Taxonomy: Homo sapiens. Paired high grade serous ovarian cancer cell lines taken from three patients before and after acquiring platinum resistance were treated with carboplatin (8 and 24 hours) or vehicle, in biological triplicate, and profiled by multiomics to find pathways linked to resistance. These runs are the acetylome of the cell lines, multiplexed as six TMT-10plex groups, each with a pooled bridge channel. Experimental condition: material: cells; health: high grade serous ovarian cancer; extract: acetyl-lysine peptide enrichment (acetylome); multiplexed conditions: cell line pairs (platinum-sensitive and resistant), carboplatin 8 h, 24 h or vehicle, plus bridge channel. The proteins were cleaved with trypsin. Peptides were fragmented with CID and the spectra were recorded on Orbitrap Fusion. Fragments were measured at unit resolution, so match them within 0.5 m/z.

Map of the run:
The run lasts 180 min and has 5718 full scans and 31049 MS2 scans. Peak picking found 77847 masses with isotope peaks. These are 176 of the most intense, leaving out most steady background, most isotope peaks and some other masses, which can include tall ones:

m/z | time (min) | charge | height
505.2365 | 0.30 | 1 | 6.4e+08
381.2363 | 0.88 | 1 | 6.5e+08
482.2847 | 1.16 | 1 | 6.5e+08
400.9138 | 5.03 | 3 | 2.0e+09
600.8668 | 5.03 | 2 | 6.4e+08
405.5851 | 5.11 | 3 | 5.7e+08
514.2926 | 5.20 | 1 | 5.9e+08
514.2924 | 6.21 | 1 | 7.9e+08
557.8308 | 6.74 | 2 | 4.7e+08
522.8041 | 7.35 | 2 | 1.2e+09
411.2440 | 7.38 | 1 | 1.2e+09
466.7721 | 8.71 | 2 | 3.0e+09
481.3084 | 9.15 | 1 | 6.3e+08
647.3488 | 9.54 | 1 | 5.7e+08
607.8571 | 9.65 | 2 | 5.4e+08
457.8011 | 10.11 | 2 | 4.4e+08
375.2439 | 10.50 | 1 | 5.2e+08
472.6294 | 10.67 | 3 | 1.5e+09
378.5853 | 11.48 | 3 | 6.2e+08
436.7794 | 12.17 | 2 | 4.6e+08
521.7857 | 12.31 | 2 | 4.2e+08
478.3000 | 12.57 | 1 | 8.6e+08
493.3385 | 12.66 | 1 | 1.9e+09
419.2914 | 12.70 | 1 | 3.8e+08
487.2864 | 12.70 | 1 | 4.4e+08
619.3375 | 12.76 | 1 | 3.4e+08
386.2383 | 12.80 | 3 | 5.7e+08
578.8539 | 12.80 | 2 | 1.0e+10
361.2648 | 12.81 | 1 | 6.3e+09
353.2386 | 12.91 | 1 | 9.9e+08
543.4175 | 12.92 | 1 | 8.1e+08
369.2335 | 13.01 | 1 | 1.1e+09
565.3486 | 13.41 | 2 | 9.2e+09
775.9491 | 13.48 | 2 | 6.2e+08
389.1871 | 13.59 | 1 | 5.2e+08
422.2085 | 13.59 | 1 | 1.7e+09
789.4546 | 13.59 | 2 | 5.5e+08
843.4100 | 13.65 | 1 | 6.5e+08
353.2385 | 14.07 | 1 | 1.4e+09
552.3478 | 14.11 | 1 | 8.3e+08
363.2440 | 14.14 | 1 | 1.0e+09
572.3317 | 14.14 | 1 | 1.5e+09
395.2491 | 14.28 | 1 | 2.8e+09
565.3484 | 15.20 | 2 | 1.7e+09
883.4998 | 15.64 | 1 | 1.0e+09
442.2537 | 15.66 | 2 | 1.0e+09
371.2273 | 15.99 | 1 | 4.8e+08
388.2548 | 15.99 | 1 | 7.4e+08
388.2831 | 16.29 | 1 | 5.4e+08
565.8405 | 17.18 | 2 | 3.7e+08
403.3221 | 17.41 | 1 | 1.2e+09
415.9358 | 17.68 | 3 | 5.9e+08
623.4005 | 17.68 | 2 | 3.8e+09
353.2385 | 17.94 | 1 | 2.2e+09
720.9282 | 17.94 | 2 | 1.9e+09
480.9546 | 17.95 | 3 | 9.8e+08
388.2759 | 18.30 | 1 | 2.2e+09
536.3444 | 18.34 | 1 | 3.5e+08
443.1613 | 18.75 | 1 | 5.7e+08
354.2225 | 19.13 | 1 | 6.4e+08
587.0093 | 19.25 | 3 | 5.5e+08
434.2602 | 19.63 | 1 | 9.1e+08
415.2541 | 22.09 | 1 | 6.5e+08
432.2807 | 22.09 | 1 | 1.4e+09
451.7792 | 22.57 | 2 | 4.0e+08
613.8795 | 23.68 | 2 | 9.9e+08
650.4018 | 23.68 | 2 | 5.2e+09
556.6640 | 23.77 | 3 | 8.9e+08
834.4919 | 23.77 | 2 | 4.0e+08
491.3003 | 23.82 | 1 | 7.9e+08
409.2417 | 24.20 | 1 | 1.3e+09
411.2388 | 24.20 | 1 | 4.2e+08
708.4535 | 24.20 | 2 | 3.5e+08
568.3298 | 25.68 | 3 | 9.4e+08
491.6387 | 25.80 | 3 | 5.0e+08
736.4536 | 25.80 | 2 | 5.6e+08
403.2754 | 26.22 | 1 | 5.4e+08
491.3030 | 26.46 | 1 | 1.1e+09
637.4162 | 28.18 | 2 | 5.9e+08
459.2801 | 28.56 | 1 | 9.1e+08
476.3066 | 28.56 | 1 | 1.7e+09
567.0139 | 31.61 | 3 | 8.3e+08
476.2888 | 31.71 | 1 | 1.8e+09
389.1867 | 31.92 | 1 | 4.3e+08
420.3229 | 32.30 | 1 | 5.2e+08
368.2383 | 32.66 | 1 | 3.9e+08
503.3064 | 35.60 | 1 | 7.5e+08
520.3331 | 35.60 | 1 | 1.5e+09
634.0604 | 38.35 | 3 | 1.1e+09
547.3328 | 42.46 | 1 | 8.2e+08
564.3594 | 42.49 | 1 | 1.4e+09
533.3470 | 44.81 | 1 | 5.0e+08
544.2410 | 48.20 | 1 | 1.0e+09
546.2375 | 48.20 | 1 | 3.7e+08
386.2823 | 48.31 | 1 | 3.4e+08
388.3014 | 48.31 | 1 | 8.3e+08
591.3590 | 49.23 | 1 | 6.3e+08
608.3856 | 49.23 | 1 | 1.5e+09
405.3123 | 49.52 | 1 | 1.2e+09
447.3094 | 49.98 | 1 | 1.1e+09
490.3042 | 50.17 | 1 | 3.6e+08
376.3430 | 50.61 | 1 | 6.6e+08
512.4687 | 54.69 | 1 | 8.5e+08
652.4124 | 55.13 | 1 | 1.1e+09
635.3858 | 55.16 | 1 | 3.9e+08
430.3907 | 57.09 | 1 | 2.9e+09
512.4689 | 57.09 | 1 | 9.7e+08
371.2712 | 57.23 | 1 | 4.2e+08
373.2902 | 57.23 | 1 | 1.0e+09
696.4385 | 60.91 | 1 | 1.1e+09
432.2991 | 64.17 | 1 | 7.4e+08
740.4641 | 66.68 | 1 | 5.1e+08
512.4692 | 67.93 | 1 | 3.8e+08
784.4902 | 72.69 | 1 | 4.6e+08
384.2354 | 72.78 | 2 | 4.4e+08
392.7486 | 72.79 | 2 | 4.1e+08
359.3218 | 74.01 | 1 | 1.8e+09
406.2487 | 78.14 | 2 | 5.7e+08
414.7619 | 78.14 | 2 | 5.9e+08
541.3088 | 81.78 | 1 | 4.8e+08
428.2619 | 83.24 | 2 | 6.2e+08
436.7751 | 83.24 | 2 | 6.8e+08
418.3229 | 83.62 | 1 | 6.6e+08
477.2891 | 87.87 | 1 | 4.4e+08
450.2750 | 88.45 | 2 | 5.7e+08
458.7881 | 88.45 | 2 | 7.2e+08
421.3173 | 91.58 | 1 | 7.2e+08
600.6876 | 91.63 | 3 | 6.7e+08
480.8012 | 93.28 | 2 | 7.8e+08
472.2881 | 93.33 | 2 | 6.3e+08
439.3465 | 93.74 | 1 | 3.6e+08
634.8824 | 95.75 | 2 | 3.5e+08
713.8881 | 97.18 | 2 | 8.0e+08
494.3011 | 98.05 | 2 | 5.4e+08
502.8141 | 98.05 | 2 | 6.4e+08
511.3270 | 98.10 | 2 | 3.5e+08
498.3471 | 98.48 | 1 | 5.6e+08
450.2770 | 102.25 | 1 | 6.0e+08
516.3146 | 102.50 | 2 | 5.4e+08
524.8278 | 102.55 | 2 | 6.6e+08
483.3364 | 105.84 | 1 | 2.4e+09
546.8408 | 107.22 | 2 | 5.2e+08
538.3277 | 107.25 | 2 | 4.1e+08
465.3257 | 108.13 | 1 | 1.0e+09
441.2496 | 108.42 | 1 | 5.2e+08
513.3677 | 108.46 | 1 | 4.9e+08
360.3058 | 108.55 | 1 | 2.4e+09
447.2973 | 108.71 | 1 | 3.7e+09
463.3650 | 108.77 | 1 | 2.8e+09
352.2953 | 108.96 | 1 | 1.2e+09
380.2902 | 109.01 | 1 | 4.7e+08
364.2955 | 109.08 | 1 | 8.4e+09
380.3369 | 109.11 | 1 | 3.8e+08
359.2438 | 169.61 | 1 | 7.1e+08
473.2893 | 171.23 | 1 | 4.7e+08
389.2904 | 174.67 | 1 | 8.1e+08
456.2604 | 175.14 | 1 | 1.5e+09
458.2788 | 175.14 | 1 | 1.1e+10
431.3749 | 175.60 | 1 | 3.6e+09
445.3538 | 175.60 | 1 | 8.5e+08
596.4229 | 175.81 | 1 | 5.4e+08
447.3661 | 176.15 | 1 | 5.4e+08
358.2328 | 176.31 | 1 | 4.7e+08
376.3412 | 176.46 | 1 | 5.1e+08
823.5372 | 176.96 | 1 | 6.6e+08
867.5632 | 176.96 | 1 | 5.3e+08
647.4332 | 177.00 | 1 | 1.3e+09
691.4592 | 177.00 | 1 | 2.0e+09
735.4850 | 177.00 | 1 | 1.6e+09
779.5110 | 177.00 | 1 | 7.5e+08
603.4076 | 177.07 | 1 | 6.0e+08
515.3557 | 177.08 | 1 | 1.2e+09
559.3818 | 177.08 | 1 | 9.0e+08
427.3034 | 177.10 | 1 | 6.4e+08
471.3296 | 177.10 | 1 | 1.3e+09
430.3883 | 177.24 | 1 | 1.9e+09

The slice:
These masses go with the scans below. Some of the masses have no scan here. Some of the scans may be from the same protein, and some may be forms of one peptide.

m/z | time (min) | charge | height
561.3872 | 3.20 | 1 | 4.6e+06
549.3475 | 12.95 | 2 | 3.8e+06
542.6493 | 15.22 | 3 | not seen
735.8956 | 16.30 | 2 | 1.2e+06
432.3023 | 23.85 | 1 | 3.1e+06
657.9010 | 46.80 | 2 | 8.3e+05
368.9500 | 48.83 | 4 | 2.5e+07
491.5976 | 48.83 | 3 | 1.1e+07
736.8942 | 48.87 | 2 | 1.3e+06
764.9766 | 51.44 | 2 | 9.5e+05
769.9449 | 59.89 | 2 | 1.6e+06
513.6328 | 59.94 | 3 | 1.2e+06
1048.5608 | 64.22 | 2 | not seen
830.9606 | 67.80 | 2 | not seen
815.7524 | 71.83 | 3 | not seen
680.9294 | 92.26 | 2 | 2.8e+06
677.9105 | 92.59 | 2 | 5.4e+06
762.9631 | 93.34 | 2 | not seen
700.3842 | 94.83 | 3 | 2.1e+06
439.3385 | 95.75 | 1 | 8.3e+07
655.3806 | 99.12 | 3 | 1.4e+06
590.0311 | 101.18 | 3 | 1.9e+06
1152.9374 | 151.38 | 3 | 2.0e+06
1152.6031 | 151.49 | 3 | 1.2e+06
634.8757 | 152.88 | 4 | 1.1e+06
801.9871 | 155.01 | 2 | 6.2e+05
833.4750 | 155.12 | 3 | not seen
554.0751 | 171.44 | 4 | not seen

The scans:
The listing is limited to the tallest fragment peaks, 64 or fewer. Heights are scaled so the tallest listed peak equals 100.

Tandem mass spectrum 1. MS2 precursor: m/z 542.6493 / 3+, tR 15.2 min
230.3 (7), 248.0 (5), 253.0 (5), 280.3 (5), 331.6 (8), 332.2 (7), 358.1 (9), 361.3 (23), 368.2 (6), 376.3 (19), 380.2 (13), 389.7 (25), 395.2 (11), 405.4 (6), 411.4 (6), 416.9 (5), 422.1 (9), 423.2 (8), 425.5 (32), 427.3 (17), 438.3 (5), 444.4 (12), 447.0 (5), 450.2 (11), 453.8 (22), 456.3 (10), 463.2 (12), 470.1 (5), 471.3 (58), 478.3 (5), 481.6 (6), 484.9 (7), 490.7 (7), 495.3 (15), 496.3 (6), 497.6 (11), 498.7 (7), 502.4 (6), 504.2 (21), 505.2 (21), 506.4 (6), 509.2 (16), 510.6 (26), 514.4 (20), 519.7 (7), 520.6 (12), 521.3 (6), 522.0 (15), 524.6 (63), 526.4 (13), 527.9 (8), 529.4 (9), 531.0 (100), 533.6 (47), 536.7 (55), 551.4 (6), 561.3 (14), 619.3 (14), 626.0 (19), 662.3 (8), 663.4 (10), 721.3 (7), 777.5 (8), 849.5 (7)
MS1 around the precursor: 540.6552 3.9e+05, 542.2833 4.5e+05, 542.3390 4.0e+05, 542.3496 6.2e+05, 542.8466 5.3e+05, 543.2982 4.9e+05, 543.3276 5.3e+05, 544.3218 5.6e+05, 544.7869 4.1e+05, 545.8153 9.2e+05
Plausible peptides:
#1 [TMT6plex]-HALK[Acetyl]GAGTNEK[TMT6plex] - 0.99
From: Annexin A5 (ANXA5, P08758)
Fragment ions: y1+ = 376.3, y3+ = 619.3, y5+ = 777.5, b2+ = 438.3, b3+ = 551.4, b4+ = 721.3, b4++ = 361.3, b6+ = 849.5, b6++ = 425.5, b8++ = 504.2, b9++ = 561.3, b10++ = 626.0, y1-H2O+ = 358.1, b8-H2O++ = 495.3, prec-H2O+++ = 536.7

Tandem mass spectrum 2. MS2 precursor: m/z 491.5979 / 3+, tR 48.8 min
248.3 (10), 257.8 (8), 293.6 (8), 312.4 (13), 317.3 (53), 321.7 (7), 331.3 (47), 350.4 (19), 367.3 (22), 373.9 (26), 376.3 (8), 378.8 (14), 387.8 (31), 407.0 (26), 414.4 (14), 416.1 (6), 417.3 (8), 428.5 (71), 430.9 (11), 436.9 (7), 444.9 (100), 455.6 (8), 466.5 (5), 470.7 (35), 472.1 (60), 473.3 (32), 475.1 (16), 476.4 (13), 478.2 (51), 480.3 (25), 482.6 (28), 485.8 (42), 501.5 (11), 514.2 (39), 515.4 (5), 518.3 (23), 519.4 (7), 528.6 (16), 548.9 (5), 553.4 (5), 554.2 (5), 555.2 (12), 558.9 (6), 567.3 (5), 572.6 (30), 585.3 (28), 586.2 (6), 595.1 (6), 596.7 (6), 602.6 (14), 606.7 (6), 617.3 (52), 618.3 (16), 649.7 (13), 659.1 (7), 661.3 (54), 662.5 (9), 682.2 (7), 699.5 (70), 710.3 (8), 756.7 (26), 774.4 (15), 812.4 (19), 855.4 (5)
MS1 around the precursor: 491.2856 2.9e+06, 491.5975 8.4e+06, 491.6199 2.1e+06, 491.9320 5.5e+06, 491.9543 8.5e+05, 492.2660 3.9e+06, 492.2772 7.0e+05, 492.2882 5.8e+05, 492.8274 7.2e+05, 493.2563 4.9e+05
Plausible peptides:
#1 [TMT6plex]-HFFINIC[Carbamidomethyl]HR - 0.99
From: Cation-independent mannose-6-phosphate receptor (IGF2R, P11717)
Fragment ions: y3+ = 472.1, y4+ = 585.3, y5+ = 699.5, y5++ = 350.4, y6+ = 812.4, y6++ = 407.0, y7++ = 480.3, b1+ = 367.3, b2+ = 514.2, b2++ = 257.8, b3+ = 661.3, b3++ = 331.3, b4+ = 774.4, b4++ = 387.8, b5++ = 444.9, b6++ = 501.5, b8++ = 649.7, b4-H2O++ = 378.8, prec-H2O+++ = 485.8, y4+ isotope = 586.2, b3+ isotope = 662.5

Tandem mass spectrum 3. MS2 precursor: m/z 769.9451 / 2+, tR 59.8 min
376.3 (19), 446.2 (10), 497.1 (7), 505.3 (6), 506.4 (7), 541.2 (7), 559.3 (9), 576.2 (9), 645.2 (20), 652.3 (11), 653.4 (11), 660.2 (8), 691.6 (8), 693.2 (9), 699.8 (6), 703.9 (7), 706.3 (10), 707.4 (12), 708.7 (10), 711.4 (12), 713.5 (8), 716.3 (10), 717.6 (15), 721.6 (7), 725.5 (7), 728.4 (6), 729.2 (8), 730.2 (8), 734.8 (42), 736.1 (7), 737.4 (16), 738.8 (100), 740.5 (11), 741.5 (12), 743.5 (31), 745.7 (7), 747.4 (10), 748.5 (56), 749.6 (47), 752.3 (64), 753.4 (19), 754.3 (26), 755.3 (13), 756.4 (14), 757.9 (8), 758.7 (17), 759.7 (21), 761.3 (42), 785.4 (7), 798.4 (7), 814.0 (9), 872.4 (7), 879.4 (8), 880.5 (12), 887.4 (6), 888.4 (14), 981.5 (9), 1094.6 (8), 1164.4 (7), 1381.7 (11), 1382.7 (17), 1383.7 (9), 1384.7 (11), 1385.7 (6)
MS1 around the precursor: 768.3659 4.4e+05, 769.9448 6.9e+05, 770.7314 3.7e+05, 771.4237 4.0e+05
Plausible peptides:
#1 [TMT6plex]-SELTGK[Acetyl]FEK[TMT6plex] - 0.90
From: Annexin A5 (ANXA5, P08758)
Fragment ions: y1+ = 376.3, y2+ = 505.3, y3+ = 652.3, y5+ = 879.4, b2+ = 446.2, b3+ = 559.3, b4+ = 660.2, b5+ = 717.6, b6+ = 887.4, b3-H2O+ = 541.2, prec-H2O++ = 761.3

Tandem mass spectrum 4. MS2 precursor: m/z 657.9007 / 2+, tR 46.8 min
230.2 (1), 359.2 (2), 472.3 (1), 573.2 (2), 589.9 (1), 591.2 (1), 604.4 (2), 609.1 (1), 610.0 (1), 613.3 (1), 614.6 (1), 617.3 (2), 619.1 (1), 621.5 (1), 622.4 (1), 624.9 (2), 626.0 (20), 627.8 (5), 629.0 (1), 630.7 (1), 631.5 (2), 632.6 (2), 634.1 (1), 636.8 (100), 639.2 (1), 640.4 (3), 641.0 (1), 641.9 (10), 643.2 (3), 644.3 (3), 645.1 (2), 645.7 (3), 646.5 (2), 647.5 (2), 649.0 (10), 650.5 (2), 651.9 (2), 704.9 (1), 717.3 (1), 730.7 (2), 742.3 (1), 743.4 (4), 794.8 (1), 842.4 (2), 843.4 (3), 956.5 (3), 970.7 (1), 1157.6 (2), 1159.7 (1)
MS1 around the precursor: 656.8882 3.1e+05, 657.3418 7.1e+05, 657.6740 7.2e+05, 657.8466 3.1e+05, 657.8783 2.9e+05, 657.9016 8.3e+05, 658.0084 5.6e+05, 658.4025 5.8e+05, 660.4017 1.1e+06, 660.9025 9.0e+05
Plausible peptides:
#1 [TMT6plex]-ELTAVVQK[Acetyl]R - 0.99
From: Small ribosomal subunit protein uS3 (RPS3, P23396)
Fragment ions: y7+ = 843.4, y8+ = 956.5, b3+ = 573.2, b4+ = 644.3, b5+ = 743.4, prec-H2O++ = 649.0

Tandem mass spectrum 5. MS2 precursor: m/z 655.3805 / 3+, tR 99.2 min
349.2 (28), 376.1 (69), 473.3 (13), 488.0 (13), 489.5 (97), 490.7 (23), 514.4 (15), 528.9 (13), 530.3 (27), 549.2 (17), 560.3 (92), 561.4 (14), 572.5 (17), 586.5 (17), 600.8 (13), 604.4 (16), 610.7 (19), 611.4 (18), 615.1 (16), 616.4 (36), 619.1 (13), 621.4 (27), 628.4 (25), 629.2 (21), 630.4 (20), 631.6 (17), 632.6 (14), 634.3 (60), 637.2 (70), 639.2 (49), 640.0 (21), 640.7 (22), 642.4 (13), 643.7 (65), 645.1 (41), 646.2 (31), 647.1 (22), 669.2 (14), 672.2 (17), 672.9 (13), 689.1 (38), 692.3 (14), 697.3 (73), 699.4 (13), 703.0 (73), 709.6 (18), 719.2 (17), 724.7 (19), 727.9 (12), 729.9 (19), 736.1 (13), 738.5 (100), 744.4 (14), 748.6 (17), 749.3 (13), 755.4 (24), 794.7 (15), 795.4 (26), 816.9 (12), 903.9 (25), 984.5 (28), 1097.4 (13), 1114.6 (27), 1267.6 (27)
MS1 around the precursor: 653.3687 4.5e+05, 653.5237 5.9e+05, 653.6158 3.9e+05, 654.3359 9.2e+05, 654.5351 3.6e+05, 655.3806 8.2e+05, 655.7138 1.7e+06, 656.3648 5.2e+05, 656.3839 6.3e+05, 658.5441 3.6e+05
Plausible peptides:
#1 [TMT6plex]-LYDAYELK[Acetyl]HALK[TMT6plex] - 0.99
From: Annexin A5 (ANXA5, P08758)
Fragment ions: y1+ = 376.1, y2+ = 489.5, y3+ = 560.3, y4+ = 697.3, y4++ = 349.2, y6++ = 490.7, y8++ = 637.2, y9++ = 672.9, b3+ = 621.4, b4+ = 692.3, b6+ = 984.5, b7+ = 1097.4, b7++ = 549.2, b8+ = 1267.6, b8++ = 634.3, b9++ = 703.0, b10++ = 738.5, b11++ = 795.4, y3+ isotope = 561.4

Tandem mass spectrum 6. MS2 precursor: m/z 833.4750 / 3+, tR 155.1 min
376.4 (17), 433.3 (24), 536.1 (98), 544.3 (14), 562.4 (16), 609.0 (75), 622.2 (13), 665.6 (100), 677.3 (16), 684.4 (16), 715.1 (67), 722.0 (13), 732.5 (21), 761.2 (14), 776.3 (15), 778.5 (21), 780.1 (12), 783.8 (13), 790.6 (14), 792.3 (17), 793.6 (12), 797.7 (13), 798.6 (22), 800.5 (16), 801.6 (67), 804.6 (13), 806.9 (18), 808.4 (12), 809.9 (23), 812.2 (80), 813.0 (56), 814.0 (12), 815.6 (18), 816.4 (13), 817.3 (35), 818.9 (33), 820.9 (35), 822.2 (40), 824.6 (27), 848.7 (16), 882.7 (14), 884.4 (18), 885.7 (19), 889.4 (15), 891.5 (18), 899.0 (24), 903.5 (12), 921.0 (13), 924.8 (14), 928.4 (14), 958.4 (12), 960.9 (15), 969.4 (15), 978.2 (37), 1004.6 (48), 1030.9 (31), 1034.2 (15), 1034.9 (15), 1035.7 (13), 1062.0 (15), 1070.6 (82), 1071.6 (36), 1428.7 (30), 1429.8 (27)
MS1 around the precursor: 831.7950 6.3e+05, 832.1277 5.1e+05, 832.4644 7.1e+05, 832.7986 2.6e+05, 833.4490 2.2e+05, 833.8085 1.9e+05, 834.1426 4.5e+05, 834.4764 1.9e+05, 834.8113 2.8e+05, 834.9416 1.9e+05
Plausible peptides:
#1 [TMT6plex]-ALPFWNEEIVPQIK[Acetyl]EGK[TMT6plex] - 0.90
From: Phosphoglycerate mutase 1 (PGAM1, P18669) (or a close relative)
Fragment ions: y1+ = 376.4, y2+ = 433.3, y3+ = 562.4, y4+ = 732.5, y7+ = 1070.6, y7++ = 536.1, y13++ = 921.0, b6+ = 958.4, b8++ = 609.0, b9++ = 665.6, b10+ = 1428.7, b10++ = 715.1, b13++ = 884.4, b14++ = 969.4, b16++ = 1062.0, y3-H2O+ or b7++ = 544.3, y7+ isotope = 1071.6, b10+ isotope = 1429.8

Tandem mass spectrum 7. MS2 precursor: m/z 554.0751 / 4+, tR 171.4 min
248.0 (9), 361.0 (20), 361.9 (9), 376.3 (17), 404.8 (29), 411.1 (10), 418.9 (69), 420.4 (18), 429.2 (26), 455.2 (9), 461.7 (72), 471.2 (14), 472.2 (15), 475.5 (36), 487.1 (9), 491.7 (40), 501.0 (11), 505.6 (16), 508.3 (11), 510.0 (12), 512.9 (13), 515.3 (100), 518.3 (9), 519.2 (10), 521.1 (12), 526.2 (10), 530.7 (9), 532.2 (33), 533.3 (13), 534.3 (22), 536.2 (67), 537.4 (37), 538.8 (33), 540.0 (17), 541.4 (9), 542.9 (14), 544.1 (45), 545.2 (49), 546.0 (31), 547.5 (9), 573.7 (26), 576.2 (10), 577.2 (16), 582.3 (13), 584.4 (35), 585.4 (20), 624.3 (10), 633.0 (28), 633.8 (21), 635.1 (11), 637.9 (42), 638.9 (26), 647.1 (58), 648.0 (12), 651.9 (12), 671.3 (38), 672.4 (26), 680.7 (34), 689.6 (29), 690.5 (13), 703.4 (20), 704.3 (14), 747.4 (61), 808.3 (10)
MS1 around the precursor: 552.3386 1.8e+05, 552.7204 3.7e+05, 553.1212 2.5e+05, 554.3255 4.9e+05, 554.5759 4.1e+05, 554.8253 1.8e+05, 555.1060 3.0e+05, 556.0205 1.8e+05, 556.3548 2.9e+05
Plausible peptides:
#1 [TMT6plex]-GLALHDILTEIHLFVHR - 0.99
From: Replication factor C subunit 5 (RFC5, P40937)
Fragment ions: y3+ = 411.1, y5+ = 671.3, y10++ = 633.0, y11++ = 689.6, y13+++ = 544.1, b3+ = 471.2, b4+ = 584.4, b6++ = 418.9, b7++ = 475.5, b8++ = 532.2, b9++ = 582.3, b10++ = 647.1, b12+++ = 515.3, b16+++ or y11-H2O++ = 680.7, b11++ or b5-H2O+ = 703.4

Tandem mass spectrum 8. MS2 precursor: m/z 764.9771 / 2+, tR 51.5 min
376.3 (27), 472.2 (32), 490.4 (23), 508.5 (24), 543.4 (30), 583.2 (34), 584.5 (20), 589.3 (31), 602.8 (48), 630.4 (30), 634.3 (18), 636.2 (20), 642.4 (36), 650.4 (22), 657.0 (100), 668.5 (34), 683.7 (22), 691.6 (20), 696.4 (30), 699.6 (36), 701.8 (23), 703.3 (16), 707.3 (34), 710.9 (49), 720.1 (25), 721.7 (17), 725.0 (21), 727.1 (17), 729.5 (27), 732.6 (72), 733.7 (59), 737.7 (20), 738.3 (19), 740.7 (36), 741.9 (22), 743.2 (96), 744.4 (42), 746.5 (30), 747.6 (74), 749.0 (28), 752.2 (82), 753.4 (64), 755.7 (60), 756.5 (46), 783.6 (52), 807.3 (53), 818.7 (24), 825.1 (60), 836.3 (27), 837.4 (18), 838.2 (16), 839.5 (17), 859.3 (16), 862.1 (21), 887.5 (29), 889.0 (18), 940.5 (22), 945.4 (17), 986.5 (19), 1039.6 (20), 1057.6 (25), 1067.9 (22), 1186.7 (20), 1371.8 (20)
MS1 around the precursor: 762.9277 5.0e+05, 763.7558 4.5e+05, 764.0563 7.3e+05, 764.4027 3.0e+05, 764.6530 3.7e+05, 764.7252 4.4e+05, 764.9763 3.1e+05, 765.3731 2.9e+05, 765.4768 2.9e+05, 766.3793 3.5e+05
Plausible peptides:
#1 [TMT6plex]-IEAVQK[Acetyl]VNK[TMT6plex] - 0.99
From: Hepatoma-derived growth factor-related protein 2 (HDGFL2, Q7Z4V5)
Fragment ions: y1+ = 376.3, y2+ = 490.4, y3+ = 589.3, y5+ = 887.5, y6+ = 986.5, y7+ = 1057.6, y8+ = 1186.7, b2+ = 472.2, b3+ = 543.4, b4+ = 642.4, b6+ = 940.5, b7+ = 1039.6, prec-H2O++ = 755.7

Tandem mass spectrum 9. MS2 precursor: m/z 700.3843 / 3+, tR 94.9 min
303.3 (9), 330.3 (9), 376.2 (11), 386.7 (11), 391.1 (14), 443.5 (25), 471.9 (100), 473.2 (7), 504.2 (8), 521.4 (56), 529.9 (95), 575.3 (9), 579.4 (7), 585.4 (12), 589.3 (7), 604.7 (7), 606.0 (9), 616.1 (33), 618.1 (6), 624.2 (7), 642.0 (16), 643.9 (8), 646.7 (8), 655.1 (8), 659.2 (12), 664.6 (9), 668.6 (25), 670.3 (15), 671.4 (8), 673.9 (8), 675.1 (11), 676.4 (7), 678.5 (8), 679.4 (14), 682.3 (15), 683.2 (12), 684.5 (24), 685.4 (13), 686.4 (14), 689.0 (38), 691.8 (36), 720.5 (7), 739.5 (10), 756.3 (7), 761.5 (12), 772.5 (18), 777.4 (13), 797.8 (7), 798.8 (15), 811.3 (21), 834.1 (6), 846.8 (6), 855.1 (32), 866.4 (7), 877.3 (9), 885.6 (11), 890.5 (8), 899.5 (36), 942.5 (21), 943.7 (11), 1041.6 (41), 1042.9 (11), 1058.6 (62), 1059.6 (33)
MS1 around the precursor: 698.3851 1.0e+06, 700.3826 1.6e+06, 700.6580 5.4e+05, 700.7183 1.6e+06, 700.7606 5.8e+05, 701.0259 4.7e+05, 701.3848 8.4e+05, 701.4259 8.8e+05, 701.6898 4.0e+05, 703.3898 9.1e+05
Plausible peptides:
#1 [TMT6plex]-C[Carbamidomethyl]VK[Acetyl]LIGVPADAEALSER - 0.99
From: Protein Spindly (SPDL1, Q96EA4)
Fragment ions: y3+ = 391.1, y4+ = 504.2, y5+ = 575.3, y8+ = 890.5, y10+ = 1058.6, y10++ = 529.9, y11++ = 579.4, y13++ = 664.6, b3++ = 330.3, b4+ = 772.5, b4++ = 386.7, b5+ = 885.6, b5++ = 443.5, b6+ = 942.5, b6++ = 471.9, b7+ = 1041.6, b7++ = 521.4, b14++ = 855.1, b6+ isotope = 943.7, y10+ isotope = 1059.6

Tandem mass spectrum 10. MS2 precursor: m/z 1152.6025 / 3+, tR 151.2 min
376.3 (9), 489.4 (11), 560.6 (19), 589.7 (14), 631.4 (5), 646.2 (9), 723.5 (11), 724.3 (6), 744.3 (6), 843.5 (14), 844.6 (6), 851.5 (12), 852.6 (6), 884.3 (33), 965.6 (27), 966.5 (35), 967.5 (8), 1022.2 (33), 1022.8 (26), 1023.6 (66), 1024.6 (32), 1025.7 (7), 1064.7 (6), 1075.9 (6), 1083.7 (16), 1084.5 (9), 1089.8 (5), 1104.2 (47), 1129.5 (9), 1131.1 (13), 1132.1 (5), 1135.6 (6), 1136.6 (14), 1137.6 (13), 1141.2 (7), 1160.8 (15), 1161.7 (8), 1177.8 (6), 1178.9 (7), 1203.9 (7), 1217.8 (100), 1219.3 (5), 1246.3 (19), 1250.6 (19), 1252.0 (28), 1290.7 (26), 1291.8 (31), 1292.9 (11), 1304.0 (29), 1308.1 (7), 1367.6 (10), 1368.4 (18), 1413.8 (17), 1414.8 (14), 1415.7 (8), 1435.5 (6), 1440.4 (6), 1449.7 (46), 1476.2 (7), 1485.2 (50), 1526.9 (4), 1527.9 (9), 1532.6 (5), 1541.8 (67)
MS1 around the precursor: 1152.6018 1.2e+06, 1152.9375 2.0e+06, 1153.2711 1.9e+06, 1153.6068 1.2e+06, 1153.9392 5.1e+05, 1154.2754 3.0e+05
Plausible peptides:
#1 [TMT6plex]-THYIVGYNLPSYEYLYNLGDQYALK[TMT6plex] - 0.99
From: Dolichyl-diphosphooligosaccharide--protein glycosyltransferase subunit 1 (RPN1, P04843)
Fragment ions: y1+ = 376.3, y2+ = 489.4, y4+ = 723.5, y5+ = 851.5, y6+ = 966.5, y7+ = 1023.6, y8+ = 1136.6, y9+ = 1250.6, y10+ = 1413.8, y11+ = 1526.9, y16++ = 1083.7, b3+ = 631.4, b4+ = 744.3, b5+ = 843.5, b8++ = 589.7, b9+ = 1290.7, b9++ = 646.2, b13++ = 884.3, b14++ = 965.6, b15++ = 1022.2, b17++ = 1160.8, b21++ = 1367.6, y17-H2O++ = 1131.1, y4+ isotope = 724.3, b5+ isotope = 844.6, y5+ isotope = 852.6, y6+ isotope = 967.5, y7+ isotope = 1024.6, y10+ isotope = 1414.8

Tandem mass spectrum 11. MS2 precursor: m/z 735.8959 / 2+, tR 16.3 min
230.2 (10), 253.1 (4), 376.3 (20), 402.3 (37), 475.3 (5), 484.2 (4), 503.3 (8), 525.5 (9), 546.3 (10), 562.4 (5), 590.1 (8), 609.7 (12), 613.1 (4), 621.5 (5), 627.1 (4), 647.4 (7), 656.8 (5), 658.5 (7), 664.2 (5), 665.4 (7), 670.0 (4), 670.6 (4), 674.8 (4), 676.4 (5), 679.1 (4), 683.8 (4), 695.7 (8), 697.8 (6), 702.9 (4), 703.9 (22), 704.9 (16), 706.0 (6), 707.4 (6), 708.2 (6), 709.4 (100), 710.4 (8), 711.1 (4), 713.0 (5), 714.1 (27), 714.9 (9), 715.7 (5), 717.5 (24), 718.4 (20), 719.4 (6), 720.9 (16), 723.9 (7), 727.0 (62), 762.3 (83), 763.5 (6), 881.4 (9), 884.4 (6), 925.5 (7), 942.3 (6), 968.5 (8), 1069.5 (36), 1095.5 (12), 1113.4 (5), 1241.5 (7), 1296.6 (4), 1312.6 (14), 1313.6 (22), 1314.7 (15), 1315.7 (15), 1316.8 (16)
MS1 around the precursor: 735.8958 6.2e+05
Plausible peptides:
#1 [TMT6plex]-GDTSGDYK[Acetyl]K[TMT6plex] - 0.99
From: Annexin A5 (ANXA5, P08758)
Fragment ions: y1+ = 376.3, y2+ = 546.3, y3+ = 709.4, y5+ = 881.4, y6+ = 968.5, y7+ = 1069.5, b2+ = 402.3, b3+ = 503.3, b4+ = 590.1, b5+ = 647.4, b6+ = 762.3, b7+ = 925.5, b8+ = 1095.5, a3+ = 475.3, prec-H2O++ = 727.0, y3+ isotope = 710.4, b6+ isotope = 763.5

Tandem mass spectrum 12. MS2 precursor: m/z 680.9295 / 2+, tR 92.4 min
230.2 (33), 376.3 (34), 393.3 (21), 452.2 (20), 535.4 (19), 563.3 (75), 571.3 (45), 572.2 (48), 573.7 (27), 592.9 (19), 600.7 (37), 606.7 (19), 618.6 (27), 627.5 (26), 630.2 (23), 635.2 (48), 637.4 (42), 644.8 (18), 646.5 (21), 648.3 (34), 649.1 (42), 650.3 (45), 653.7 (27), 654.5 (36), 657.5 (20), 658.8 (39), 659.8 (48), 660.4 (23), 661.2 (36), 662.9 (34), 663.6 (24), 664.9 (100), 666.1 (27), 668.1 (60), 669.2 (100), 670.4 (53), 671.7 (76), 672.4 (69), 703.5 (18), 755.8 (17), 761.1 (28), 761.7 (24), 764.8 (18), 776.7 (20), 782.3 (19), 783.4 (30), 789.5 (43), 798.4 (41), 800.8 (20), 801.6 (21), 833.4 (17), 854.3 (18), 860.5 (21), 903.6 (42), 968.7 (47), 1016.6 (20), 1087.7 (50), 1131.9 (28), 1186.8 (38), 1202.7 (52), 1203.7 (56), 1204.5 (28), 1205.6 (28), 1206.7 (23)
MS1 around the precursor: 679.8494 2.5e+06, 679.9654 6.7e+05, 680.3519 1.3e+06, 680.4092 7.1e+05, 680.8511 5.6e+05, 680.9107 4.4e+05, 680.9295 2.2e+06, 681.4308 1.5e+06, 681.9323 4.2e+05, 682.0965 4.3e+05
Plausible peptides:
#1 [TMT6plex]-YK[Acetyl]LLGGLAVR - 0.99
From: Small ribosomal subunit protein uS3 (RPS3, P23396)
Fragment ions: y6+ = 572.2, y8+ = 798.4, y9+ = 968.7, b1+ = 393.3, b2+ = 563.3, b4+ = 789.5, b6+ = 903.6, b6++ = 452.2, b7+ = 1016.6, b8+ = 1087.7, b9+ = 1186.8, a2+ = 535.4, a3+ = 648.3, prec-H2O++ = 671.7

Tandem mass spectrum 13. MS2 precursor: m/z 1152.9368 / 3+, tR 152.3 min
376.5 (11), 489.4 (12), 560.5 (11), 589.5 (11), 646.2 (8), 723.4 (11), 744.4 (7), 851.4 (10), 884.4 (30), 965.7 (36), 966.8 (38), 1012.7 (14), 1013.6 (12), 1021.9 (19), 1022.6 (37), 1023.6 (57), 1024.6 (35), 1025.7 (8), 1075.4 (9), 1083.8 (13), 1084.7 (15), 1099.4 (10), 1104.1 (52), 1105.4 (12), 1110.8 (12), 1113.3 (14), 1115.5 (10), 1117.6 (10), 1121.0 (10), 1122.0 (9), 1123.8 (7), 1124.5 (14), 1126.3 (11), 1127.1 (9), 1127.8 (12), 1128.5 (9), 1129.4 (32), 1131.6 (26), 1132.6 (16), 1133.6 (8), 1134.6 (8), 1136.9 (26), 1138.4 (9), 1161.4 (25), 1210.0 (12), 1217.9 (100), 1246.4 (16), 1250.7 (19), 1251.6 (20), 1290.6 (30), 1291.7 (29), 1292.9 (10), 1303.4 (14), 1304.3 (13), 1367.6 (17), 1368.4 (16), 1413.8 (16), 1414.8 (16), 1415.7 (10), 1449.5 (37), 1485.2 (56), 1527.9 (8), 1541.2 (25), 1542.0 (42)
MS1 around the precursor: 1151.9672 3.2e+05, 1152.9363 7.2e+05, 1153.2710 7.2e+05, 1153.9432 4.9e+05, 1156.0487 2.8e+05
Relative to scan 10, this peptide measures about 1.00 Da heavier. Shared peaks include that scan's y2+, y4+, y5+, y6+, y7+, y8+, y9+ and y16++.
Plausible peptides:
#1 [TMT6plex]-THYIVGYN[Deamidated]LPSYEYLYNLGDQYALK[TMT6plex] - 0.70
From: Dolichyl-diphosphooligosaccharide--protein glycosyltransferase subunit 1 (RPN1, P04843), if the peptide is right
Fragment ions: y1+ = 376.5, y2+ = 489.4, y3+ = 560.5, y4+ = 723.4, y5+ = 851.4, y6+ = 966.8, y7+ = 1023.6, y8+ = 1136.9, y9+ = 1250.7, y16++ = 1083.8, b4+ = 744.4, b9++ = 646.2, b13++ = 884.4, b14++ = 965.7, b15++ = 1022.6, b16++ = 1104.1, b17++ = 1161.4, b18++ = 1217.9, b19++ = 1246.4, b21++ = 1367.6, b22++ = 1449.5, b23++ = 1485.2, b24++ = 1541.2, y10+ or y22++ = 1413.8, y7+ isotope = 1024.6

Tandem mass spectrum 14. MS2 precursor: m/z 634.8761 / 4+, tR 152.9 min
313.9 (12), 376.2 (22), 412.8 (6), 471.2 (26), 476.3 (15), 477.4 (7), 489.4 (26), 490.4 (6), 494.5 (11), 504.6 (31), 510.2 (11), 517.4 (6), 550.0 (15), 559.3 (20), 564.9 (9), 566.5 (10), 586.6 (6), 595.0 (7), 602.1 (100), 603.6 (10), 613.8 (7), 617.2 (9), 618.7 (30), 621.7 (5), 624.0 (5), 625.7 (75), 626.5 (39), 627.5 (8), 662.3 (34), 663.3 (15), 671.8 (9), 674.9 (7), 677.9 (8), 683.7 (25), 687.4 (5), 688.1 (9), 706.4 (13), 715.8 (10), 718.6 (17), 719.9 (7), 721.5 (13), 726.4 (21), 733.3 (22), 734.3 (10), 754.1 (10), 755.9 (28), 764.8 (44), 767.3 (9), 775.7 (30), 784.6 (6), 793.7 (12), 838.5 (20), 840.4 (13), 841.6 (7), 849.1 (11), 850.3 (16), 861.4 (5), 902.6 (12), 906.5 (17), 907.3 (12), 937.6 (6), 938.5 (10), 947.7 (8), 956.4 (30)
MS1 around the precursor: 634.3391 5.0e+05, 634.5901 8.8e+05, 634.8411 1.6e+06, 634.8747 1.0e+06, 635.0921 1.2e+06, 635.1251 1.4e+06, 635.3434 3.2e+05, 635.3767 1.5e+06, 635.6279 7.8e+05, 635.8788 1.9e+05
Plausible peptides:
#1 [TMT6plex]-QLPASNFNSLHFLIVHLK[TMT6plex] - 0.99
From: Rho GTPase-activating protein 29 (ARHGAP29, Q52LW3)
Fragment ions: y1+ = 376.2, y2+ = 489.4, y3++ = 313.9, y5+ = 838.5, y8++ = 618.7, y9++ = 674.9, y10++ = 718.6, y11++ = 775.7, y12++ = 849.1, b2+ = 471.2, b5+ = 726.4, b6+ = 840.4, b9++ = 595.0, b11++ = 719.9, b12++ = 793.7, b13++ = 850.3, b14++ or y13++ = 906.5, y2+ isotope = 490.4, b6+ isotope = 841.6

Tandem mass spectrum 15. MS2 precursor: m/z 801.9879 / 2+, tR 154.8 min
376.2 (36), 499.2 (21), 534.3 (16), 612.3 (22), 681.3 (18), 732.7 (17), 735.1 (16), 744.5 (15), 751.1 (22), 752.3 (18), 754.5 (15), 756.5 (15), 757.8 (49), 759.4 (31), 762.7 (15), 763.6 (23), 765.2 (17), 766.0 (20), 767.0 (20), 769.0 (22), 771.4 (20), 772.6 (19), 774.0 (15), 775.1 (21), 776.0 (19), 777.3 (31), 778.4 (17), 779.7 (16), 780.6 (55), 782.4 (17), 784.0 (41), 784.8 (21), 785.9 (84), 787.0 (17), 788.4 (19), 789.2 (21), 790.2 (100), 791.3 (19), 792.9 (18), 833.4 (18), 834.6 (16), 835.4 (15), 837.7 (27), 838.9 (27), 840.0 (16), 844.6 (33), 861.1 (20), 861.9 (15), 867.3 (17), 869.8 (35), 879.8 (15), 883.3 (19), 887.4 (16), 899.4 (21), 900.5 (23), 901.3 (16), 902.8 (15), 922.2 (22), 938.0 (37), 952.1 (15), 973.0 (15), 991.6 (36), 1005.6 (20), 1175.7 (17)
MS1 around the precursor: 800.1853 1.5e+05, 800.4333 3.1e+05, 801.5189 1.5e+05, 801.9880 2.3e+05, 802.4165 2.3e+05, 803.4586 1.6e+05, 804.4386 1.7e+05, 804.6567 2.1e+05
Plausible peptides:
#1 [TMT6plex]-VVALFYFASK[TMT6plex] - 0.90
From: Apoptosis regulator BAX (BAX, Q07812)
Fragment ions: y1+ = 376.2, y3+ = 534.3, y4+ = 681.3, y5+ = 844.6, y6+ = 991.6, y8+ = 1175.7, b3+ = 499.2, b4+ = 612.3, b5+ = 759.4, prec-H2O++ = 792.9

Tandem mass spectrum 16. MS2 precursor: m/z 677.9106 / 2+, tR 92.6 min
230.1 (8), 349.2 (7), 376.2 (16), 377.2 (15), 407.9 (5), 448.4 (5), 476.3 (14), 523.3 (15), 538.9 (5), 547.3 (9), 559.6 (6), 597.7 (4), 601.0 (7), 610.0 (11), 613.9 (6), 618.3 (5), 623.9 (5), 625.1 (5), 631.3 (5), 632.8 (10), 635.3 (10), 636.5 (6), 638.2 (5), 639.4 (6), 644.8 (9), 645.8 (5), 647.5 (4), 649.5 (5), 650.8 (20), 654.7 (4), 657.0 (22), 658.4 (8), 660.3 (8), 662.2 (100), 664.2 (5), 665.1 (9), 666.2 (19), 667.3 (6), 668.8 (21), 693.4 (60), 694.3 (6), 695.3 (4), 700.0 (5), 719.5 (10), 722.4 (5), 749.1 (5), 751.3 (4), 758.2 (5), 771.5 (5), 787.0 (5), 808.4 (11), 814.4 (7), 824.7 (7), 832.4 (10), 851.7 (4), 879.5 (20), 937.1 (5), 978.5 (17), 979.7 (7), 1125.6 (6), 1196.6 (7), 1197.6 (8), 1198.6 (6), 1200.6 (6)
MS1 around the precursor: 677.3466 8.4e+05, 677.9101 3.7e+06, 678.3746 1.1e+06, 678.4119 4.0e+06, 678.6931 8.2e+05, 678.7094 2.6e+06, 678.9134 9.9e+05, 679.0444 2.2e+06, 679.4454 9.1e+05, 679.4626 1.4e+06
Plausible peptides:
#1 [TMT6plex]-FVADGIFK[TMT6plex] - 0.99
From: Small ribosomal subunit protein uS3 (RPS3, P23396)
Fragment ions: y1+ = 376.2, y2+ = 523.3, y4+ = 693.4, y5+ = 808.4, y6+ = 879.5, y7+ = 978.5, b1+ = 377.2, b2+ = 476.3, b3+ = 547.3, b4+ = 662.2, b5+ = 719.5, b6+ = 832.4, y3-H2O+ = 618.3, b6-H2O+ = 814.4, a1+ = 349.2, a2+ = 448.4, prec-H2O++ = 668.8, y4+ isotope = 694.3, y7+ isotope = 979.7

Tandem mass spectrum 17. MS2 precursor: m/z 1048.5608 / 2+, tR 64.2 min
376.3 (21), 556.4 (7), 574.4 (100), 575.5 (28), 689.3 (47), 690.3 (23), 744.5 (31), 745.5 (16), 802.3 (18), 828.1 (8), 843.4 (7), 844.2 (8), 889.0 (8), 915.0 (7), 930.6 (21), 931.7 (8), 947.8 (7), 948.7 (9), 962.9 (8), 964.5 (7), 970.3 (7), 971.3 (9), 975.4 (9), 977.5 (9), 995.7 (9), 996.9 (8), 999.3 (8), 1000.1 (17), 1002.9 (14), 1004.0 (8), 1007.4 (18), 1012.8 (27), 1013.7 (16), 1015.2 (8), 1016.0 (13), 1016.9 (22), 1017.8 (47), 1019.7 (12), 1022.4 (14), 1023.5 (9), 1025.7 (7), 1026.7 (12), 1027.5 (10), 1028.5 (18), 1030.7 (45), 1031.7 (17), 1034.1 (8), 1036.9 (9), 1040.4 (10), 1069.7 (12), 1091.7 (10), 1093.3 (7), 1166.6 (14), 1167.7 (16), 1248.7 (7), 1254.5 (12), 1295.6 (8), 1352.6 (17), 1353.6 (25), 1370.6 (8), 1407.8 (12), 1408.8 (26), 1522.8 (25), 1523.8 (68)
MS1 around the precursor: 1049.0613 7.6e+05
Plausible peptides:
#1 [TMT6plex]-NTEDLQC[Carbamidomethyl]YVK[Acetyl]PTK[TMT6plex] - 0.98
From: Protein Jade-3 (JADE3, Q92613)
Fragment ions: y1+ = 376.3, y3+ = 574.4, y4+ = 744.5, y7+ = 1166.6, y9+ = 1407.8, y10+ = 1522.8, b4+ = 689.3, b5+ = 802.3, b6+ = 930.6, b9+ = 1352.6, y3+ isotope = 575.5, b4+ isotope = 690.3, y4+ isotope = 745.5, b6+ isotope = 931.7

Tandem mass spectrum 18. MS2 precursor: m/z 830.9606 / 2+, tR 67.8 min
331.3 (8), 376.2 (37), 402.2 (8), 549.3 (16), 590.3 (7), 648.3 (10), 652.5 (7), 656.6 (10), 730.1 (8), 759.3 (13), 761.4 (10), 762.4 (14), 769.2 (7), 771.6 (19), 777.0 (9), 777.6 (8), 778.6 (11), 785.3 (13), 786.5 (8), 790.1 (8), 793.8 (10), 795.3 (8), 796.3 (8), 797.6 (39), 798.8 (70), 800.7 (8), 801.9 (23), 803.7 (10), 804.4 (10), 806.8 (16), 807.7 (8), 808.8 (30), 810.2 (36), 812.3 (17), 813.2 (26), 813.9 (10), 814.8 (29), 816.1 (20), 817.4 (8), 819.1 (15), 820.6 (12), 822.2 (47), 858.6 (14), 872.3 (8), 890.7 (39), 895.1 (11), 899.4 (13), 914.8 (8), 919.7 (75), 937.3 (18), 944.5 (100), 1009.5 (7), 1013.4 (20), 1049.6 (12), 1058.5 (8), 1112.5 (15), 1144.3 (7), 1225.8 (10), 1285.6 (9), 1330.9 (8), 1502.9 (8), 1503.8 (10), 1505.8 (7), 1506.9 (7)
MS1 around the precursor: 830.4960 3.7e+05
Plausible peptides:
#1 [TMT6plex]-TAFVNSC[Carbamidomethyl]YIK[TMT6plex] - 0.99
From: Large ribosomal subunit protein mL44 (MRPL44, Q9H9J2)
Fragment ions: y1+ = 376.2, y3+ = 652.5, y4+ = 812.3, y5+ = 899.4, y6+ = 1013.4, y7+ = 1112.5, b1+ = 331.3, b2+ = 402.2, b3+ = 549.3, b4+ = 648.3, b5+ = 762.4, b7+ = 1009.5, b9+ = 1285.6, prec-H2O++ = 822.2

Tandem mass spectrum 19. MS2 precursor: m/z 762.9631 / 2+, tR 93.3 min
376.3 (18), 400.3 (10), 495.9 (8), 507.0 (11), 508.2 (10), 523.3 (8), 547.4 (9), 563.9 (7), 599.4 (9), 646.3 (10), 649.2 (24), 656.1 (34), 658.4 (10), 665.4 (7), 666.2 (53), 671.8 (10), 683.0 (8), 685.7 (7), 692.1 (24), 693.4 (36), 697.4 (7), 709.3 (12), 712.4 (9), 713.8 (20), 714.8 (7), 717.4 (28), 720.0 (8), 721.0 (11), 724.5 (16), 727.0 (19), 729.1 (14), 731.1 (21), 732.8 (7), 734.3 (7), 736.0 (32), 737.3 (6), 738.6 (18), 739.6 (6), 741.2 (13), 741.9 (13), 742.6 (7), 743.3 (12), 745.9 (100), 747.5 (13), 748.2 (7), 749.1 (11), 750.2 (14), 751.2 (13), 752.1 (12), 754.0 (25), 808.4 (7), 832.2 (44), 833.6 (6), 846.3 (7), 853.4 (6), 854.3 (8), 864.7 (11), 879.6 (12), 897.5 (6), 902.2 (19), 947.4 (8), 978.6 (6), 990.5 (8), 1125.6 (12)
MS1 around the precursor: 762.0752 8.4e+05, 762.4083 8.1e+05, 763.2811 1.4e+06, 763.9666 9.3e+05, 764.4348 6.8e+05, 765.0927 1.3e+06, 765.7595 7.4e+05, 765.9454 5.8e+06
Compared with scan 16, the neutral mass is about 170.11 Da heavier. The peaks in common include scan 16's y1+, y2+, y4+, y5+, y6+ and y7+. Shifted by that mass: that scan's b1+ to 547.4 (b2+ here), b2+ to 646.3 (b3+ here), b3+ to 717.4 (b4+ here).
Plausible peptides:
#1 [TMT6plex]-K[Acetyl]FVADGIFK[TMT6plex] - 0.99
From: Small ribosomal subunit protein uS3 (RPS3, P23396)
Fragment ions: y1+ = 376.3, y2+ = 523.3, y4+ = 693.4, y5+ = 808.4, y6+ = 879.6, y7+ = 978.6, y8+ = 1125.6, b1+ = 400.3, b2+ = 547.4, b3+ = 646.3, b4+ = 717.4, prec-H2O++ = 754.0

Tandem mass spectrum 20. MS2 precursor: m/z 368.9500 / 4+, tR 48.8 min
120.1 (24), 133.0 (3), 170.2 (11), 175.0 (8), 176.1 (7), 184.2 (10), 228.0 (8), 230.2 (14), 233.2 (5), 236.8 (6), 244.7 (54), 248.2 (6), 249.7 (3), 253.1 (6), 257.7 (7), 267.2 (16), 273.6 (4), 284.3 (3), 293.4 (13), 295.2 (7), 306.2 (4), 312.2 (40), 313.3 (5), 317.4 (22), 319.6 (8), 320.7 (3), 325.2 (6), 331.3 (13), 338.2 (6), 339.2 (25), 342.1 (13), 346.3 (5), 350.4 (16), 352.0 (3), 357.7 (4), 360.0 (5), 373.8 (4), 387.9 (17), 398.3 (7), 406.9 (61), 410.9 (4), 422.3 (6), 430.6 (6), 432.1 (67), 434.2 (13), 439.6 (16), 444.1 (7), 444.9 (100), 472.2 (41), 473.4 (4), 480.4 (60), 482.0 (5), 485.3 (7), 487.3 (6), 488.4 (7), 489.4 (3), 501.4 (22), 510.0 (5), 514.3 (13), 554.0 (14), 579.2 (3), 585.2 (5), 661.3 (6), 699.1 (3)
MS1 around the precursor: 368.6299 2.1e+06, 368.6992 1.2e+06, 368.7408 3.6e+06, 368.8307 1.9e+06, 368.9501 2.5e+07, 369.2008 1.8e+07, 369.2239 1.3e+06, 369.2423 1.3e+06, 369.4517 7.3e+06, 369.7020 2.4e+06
The same neutral mass as scan 2, in a different charge state and at about the same time. Shared peaks include scan 2's b4++, b5++, b6++, y3+, y4+, y5++, y6++ and y7++.
Plausible peptides:
#1 [TMT6plex]-HFFINIC[Carbamidomethyl]HR - 0.99
From: Cation-independent mannose-6-phosphate receptor (IGF2R, P11717)
Fragment ions: y1+ = 175.0, y2+ = 312.2, y3+ = 472.2, y4+ = 585.2, y4++ = 293.4, y5++ = 350.4, y6++ = 406.9, y7++ = 480.4, y8++ = 554.0, b1++ = 184.2, b2+ = 514.3, b3+ = 661.3, b3++ = 331.3, b4++ = 387.9, b5++ = 444.9, b6++ = 501.4, a1+ = 339.2, F immonium = 120.1

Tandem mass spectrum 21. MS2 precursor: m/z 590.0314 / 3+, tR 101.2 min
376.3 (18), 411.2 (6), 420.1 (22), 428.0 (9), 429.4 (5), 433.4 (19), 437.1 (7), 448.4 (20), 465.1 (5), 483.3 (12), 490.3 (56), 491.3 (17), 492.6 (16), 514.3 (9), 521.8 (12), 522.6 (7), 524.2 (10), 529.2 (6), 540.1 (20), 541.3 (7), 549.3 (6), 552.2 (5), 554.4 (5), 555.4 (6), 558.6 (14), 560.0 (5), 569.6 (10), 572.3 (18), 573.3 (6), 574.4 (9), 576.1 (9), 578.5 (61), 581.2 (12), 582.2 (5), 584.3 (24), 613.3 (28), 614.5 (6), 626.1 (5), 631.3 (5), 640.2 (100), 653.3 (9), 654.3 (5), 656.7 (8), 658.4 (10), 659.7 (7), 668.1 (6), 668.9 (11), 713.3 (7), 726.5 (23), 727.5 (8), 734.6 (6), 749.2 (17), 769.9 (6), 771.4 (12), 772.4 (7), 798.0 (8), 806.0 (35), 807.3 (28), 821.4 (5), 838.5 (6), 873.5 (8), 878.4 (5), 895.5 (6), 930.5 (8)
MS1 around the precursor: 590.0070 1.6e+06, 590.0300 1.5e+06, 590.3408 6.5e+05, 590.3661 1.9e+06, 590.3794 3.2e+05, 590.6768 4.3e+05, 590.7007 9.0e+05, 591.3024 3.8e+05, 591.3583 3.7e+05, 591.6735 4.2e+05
Plausible peptides:
#1 [TMT6plex]-NLGVIFGPSLIRPR - 0.99
From: Rho GTPase-activating protein 29 (ARHGAP29, Q52LW3)
Fragment ions: y4+ = 541.3, y7+ = 838.5, y7++ = 420.1, y8+ = 895.5, y8++ = 448.4, y9++ = 521.8, y10++ = 578.5, b4+ = 613.3, b5+ = 726.5, b6+ = 873.5, b7+ = 930.5, b12++ = 749.2, a2+ = 429.4, b3+ or b8++ = 514.3, prec-H2O+++ = 584.3, b5+ isotope = 727.5

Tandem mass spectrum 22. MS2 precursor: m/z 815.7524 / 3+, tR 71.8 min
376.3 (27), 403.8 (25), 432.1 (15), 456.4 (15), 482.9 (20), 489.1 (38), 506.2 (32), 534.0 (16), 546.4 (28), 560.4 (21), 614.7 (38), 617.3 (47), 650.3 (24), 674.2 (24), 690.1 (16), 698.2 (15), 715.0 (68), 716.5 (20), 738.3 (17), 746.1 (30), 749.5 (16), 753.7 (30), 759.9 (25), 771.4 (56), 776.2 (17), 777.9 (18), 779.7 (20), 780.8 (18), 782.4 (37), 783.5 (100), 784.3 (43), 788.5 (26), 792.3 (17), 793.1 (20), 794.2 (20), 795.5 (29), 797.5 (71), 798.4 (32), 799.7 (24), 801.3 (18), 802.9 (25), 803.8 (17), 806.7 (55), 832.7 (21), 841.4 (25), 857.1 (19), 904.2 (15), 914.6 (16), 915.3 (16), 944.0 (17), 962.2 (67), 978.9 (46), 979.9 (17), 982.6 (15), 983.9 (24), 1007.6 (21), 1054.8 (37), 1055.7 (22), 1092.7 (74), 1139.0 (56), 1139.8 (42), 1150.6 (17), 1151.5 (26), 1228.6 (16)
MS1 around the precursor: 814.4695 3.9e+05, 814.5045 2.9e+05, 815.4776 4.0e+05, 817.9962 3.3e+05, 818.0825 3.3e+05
Plausible peptides:
#1 [TMT6plex]-GPADSLSTAAGAAELSAEGAGK[Acetyl]SR - 0.90
From: Interferon regulatory factor 2-binding protein 2 (IRF2BP2, Q7Z5L9)
Fragment ions: y3+ = 432.1, y4+ = 489.1, y6+ = 617.3, y7+ = 746.1, y9+ = 904.2, b12+ = 1228.6, b12++ = 614.7, b13++ = 650.3, b14++ = 715.0, b15++ = 771.4, b20++ = 978.9, b21++ = 1007.6, b22++ = 1092.7, b17-H2O++ = 841.4

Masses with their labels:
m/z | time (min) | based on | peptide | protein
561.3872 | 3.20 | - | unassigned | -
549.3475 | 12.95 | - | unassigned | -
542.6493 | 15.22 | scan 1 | [TMT6plex]-HALK[Acetyl]GAGTNEK[TMT6plex] | ANXA5
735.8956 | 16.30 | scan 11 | [TMT6plex]-GDTSGDYK[Acetyl]K[TMT6plex] | ANXA5
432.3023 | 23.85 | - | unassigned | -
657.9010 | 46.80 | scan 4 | [TMT6plex]-ELTAVVQK[Acetyl]R | RPS3
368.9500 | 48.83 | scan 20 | [TMT6plex]-HFFINIC[Carbamidomethyl]HR | IGF2R
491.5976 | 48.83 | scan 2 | [TMT6plex]-HFFINIC[Carbamidomethyl]HR | IGF2R
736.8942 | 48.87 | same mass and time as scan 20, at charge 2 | [TMT6plex]-HFFINIC[Carbamidomethyl]HR | IGF2R
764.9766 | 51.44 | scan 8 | [TMT6plex]-IEAVQK[Acetyl]VNK[TMT6plex] | HDGFL2
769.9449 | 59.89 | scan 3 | [TMT6plex]-SELTGK[Acetyl]FEK[TMT6plex] | ANXA5
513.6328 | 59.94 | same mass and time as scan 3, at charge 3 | [TMT6plex]-SELTGK[Acetyl]FEK[TMT6plex] | ANXA5
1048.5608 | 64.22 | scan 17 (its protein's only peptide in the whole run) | [TMT6plex]-NTEDLQC[Carbamidomethyl]YVK[Acetyl]PTK[TMT6plex] | JADE3 (rests on one peptide)
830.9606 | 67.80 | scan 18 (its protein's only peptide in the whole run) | [TMT6plex]-TAFVNSC[Carbamidomethyl]YIK[TMT6plex] | MRPL44 (rests on one peptide)
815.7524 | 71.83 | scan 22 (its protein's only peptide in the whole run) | [TMT6plex]-GPADSLSTAAGAAELSAEGAGK[Acetyl]SR | IRF2BP2 (rests on one peptide)
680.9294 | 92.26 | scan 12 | [TMT6plex]-YK[Acetyl]LLGGLAVR | RPS3
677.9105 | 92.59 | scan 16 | [TMT6plex]-FVADGIFK[TMT6plex] | RPS3
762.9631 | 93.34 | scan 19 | [TMT6plex]-K[Acetyl]FVADGIFK[TMT6plex] | RPS3
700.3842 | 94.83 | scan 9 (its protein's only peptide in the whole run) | [TMT6plex]-C[Carbamidomethyl]VK[Acetyl]LIGVPADAEALSER | SPDL1 (rests on one peptide)
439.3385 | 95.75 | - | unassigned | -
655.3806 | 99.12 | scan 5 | [TMT6plex]-LYDAYELK[Acetyl]HALK[TMT6plex] | ANXA5
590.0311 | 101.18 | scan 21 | [TMT6plex]-NLGVIFGPSLIRPR | ARHGAP29
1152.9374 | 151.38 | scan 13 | [TMT6plex]-THYIVGYN[Deamidated]LPSYEYLYNLGDQYALK[TMT6plex] (uncertain) | RPN1, if the peptide is right
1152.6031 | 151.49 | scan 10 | [TMT6plex]-THYIVGYNLPSYEYLYNLGDQYALK[TMT6plex] | RPN1
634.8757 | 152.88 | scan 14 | [TMT6plex]-QLPASNFNSLHFLIVHLK[TMT6plex] | ARHGAP29
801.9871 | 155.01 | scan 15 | [TMT6plex]-VVALFYFASK[TMT6plex] | BAX
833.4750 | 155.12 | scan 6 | [TMT6plex]-ALPFWNEEIVPQIK[Acetyl]EGK[TMT6plex] | PGAM1 (or a close relative)
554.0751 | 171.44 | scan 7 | [TMT6plex]-GLALHDILTEIHLFVHR | RFC5

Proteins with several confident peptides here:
- Scans 1, 3, 5 and 11: 4 peptides of Annexin A5 (ANXA5, P08758). These scans cover residues 71-79, 90-108 and 302-310 of its 320 residues.
- Scans 4, 12, 16 and 19: 4 peptides of Small ribosomal subunit protein uS3 (RPS3, P23396). These scans cover residues 10-18, 68-76 and 107-116 of its 243 residues.
- Scans 14 and 21: 2 peptides of Rho GTPase-activating protein 29 (ARHGAP29, Q52LW3). These scans cover residues 809-826 and 841-854 of its 1261 residues.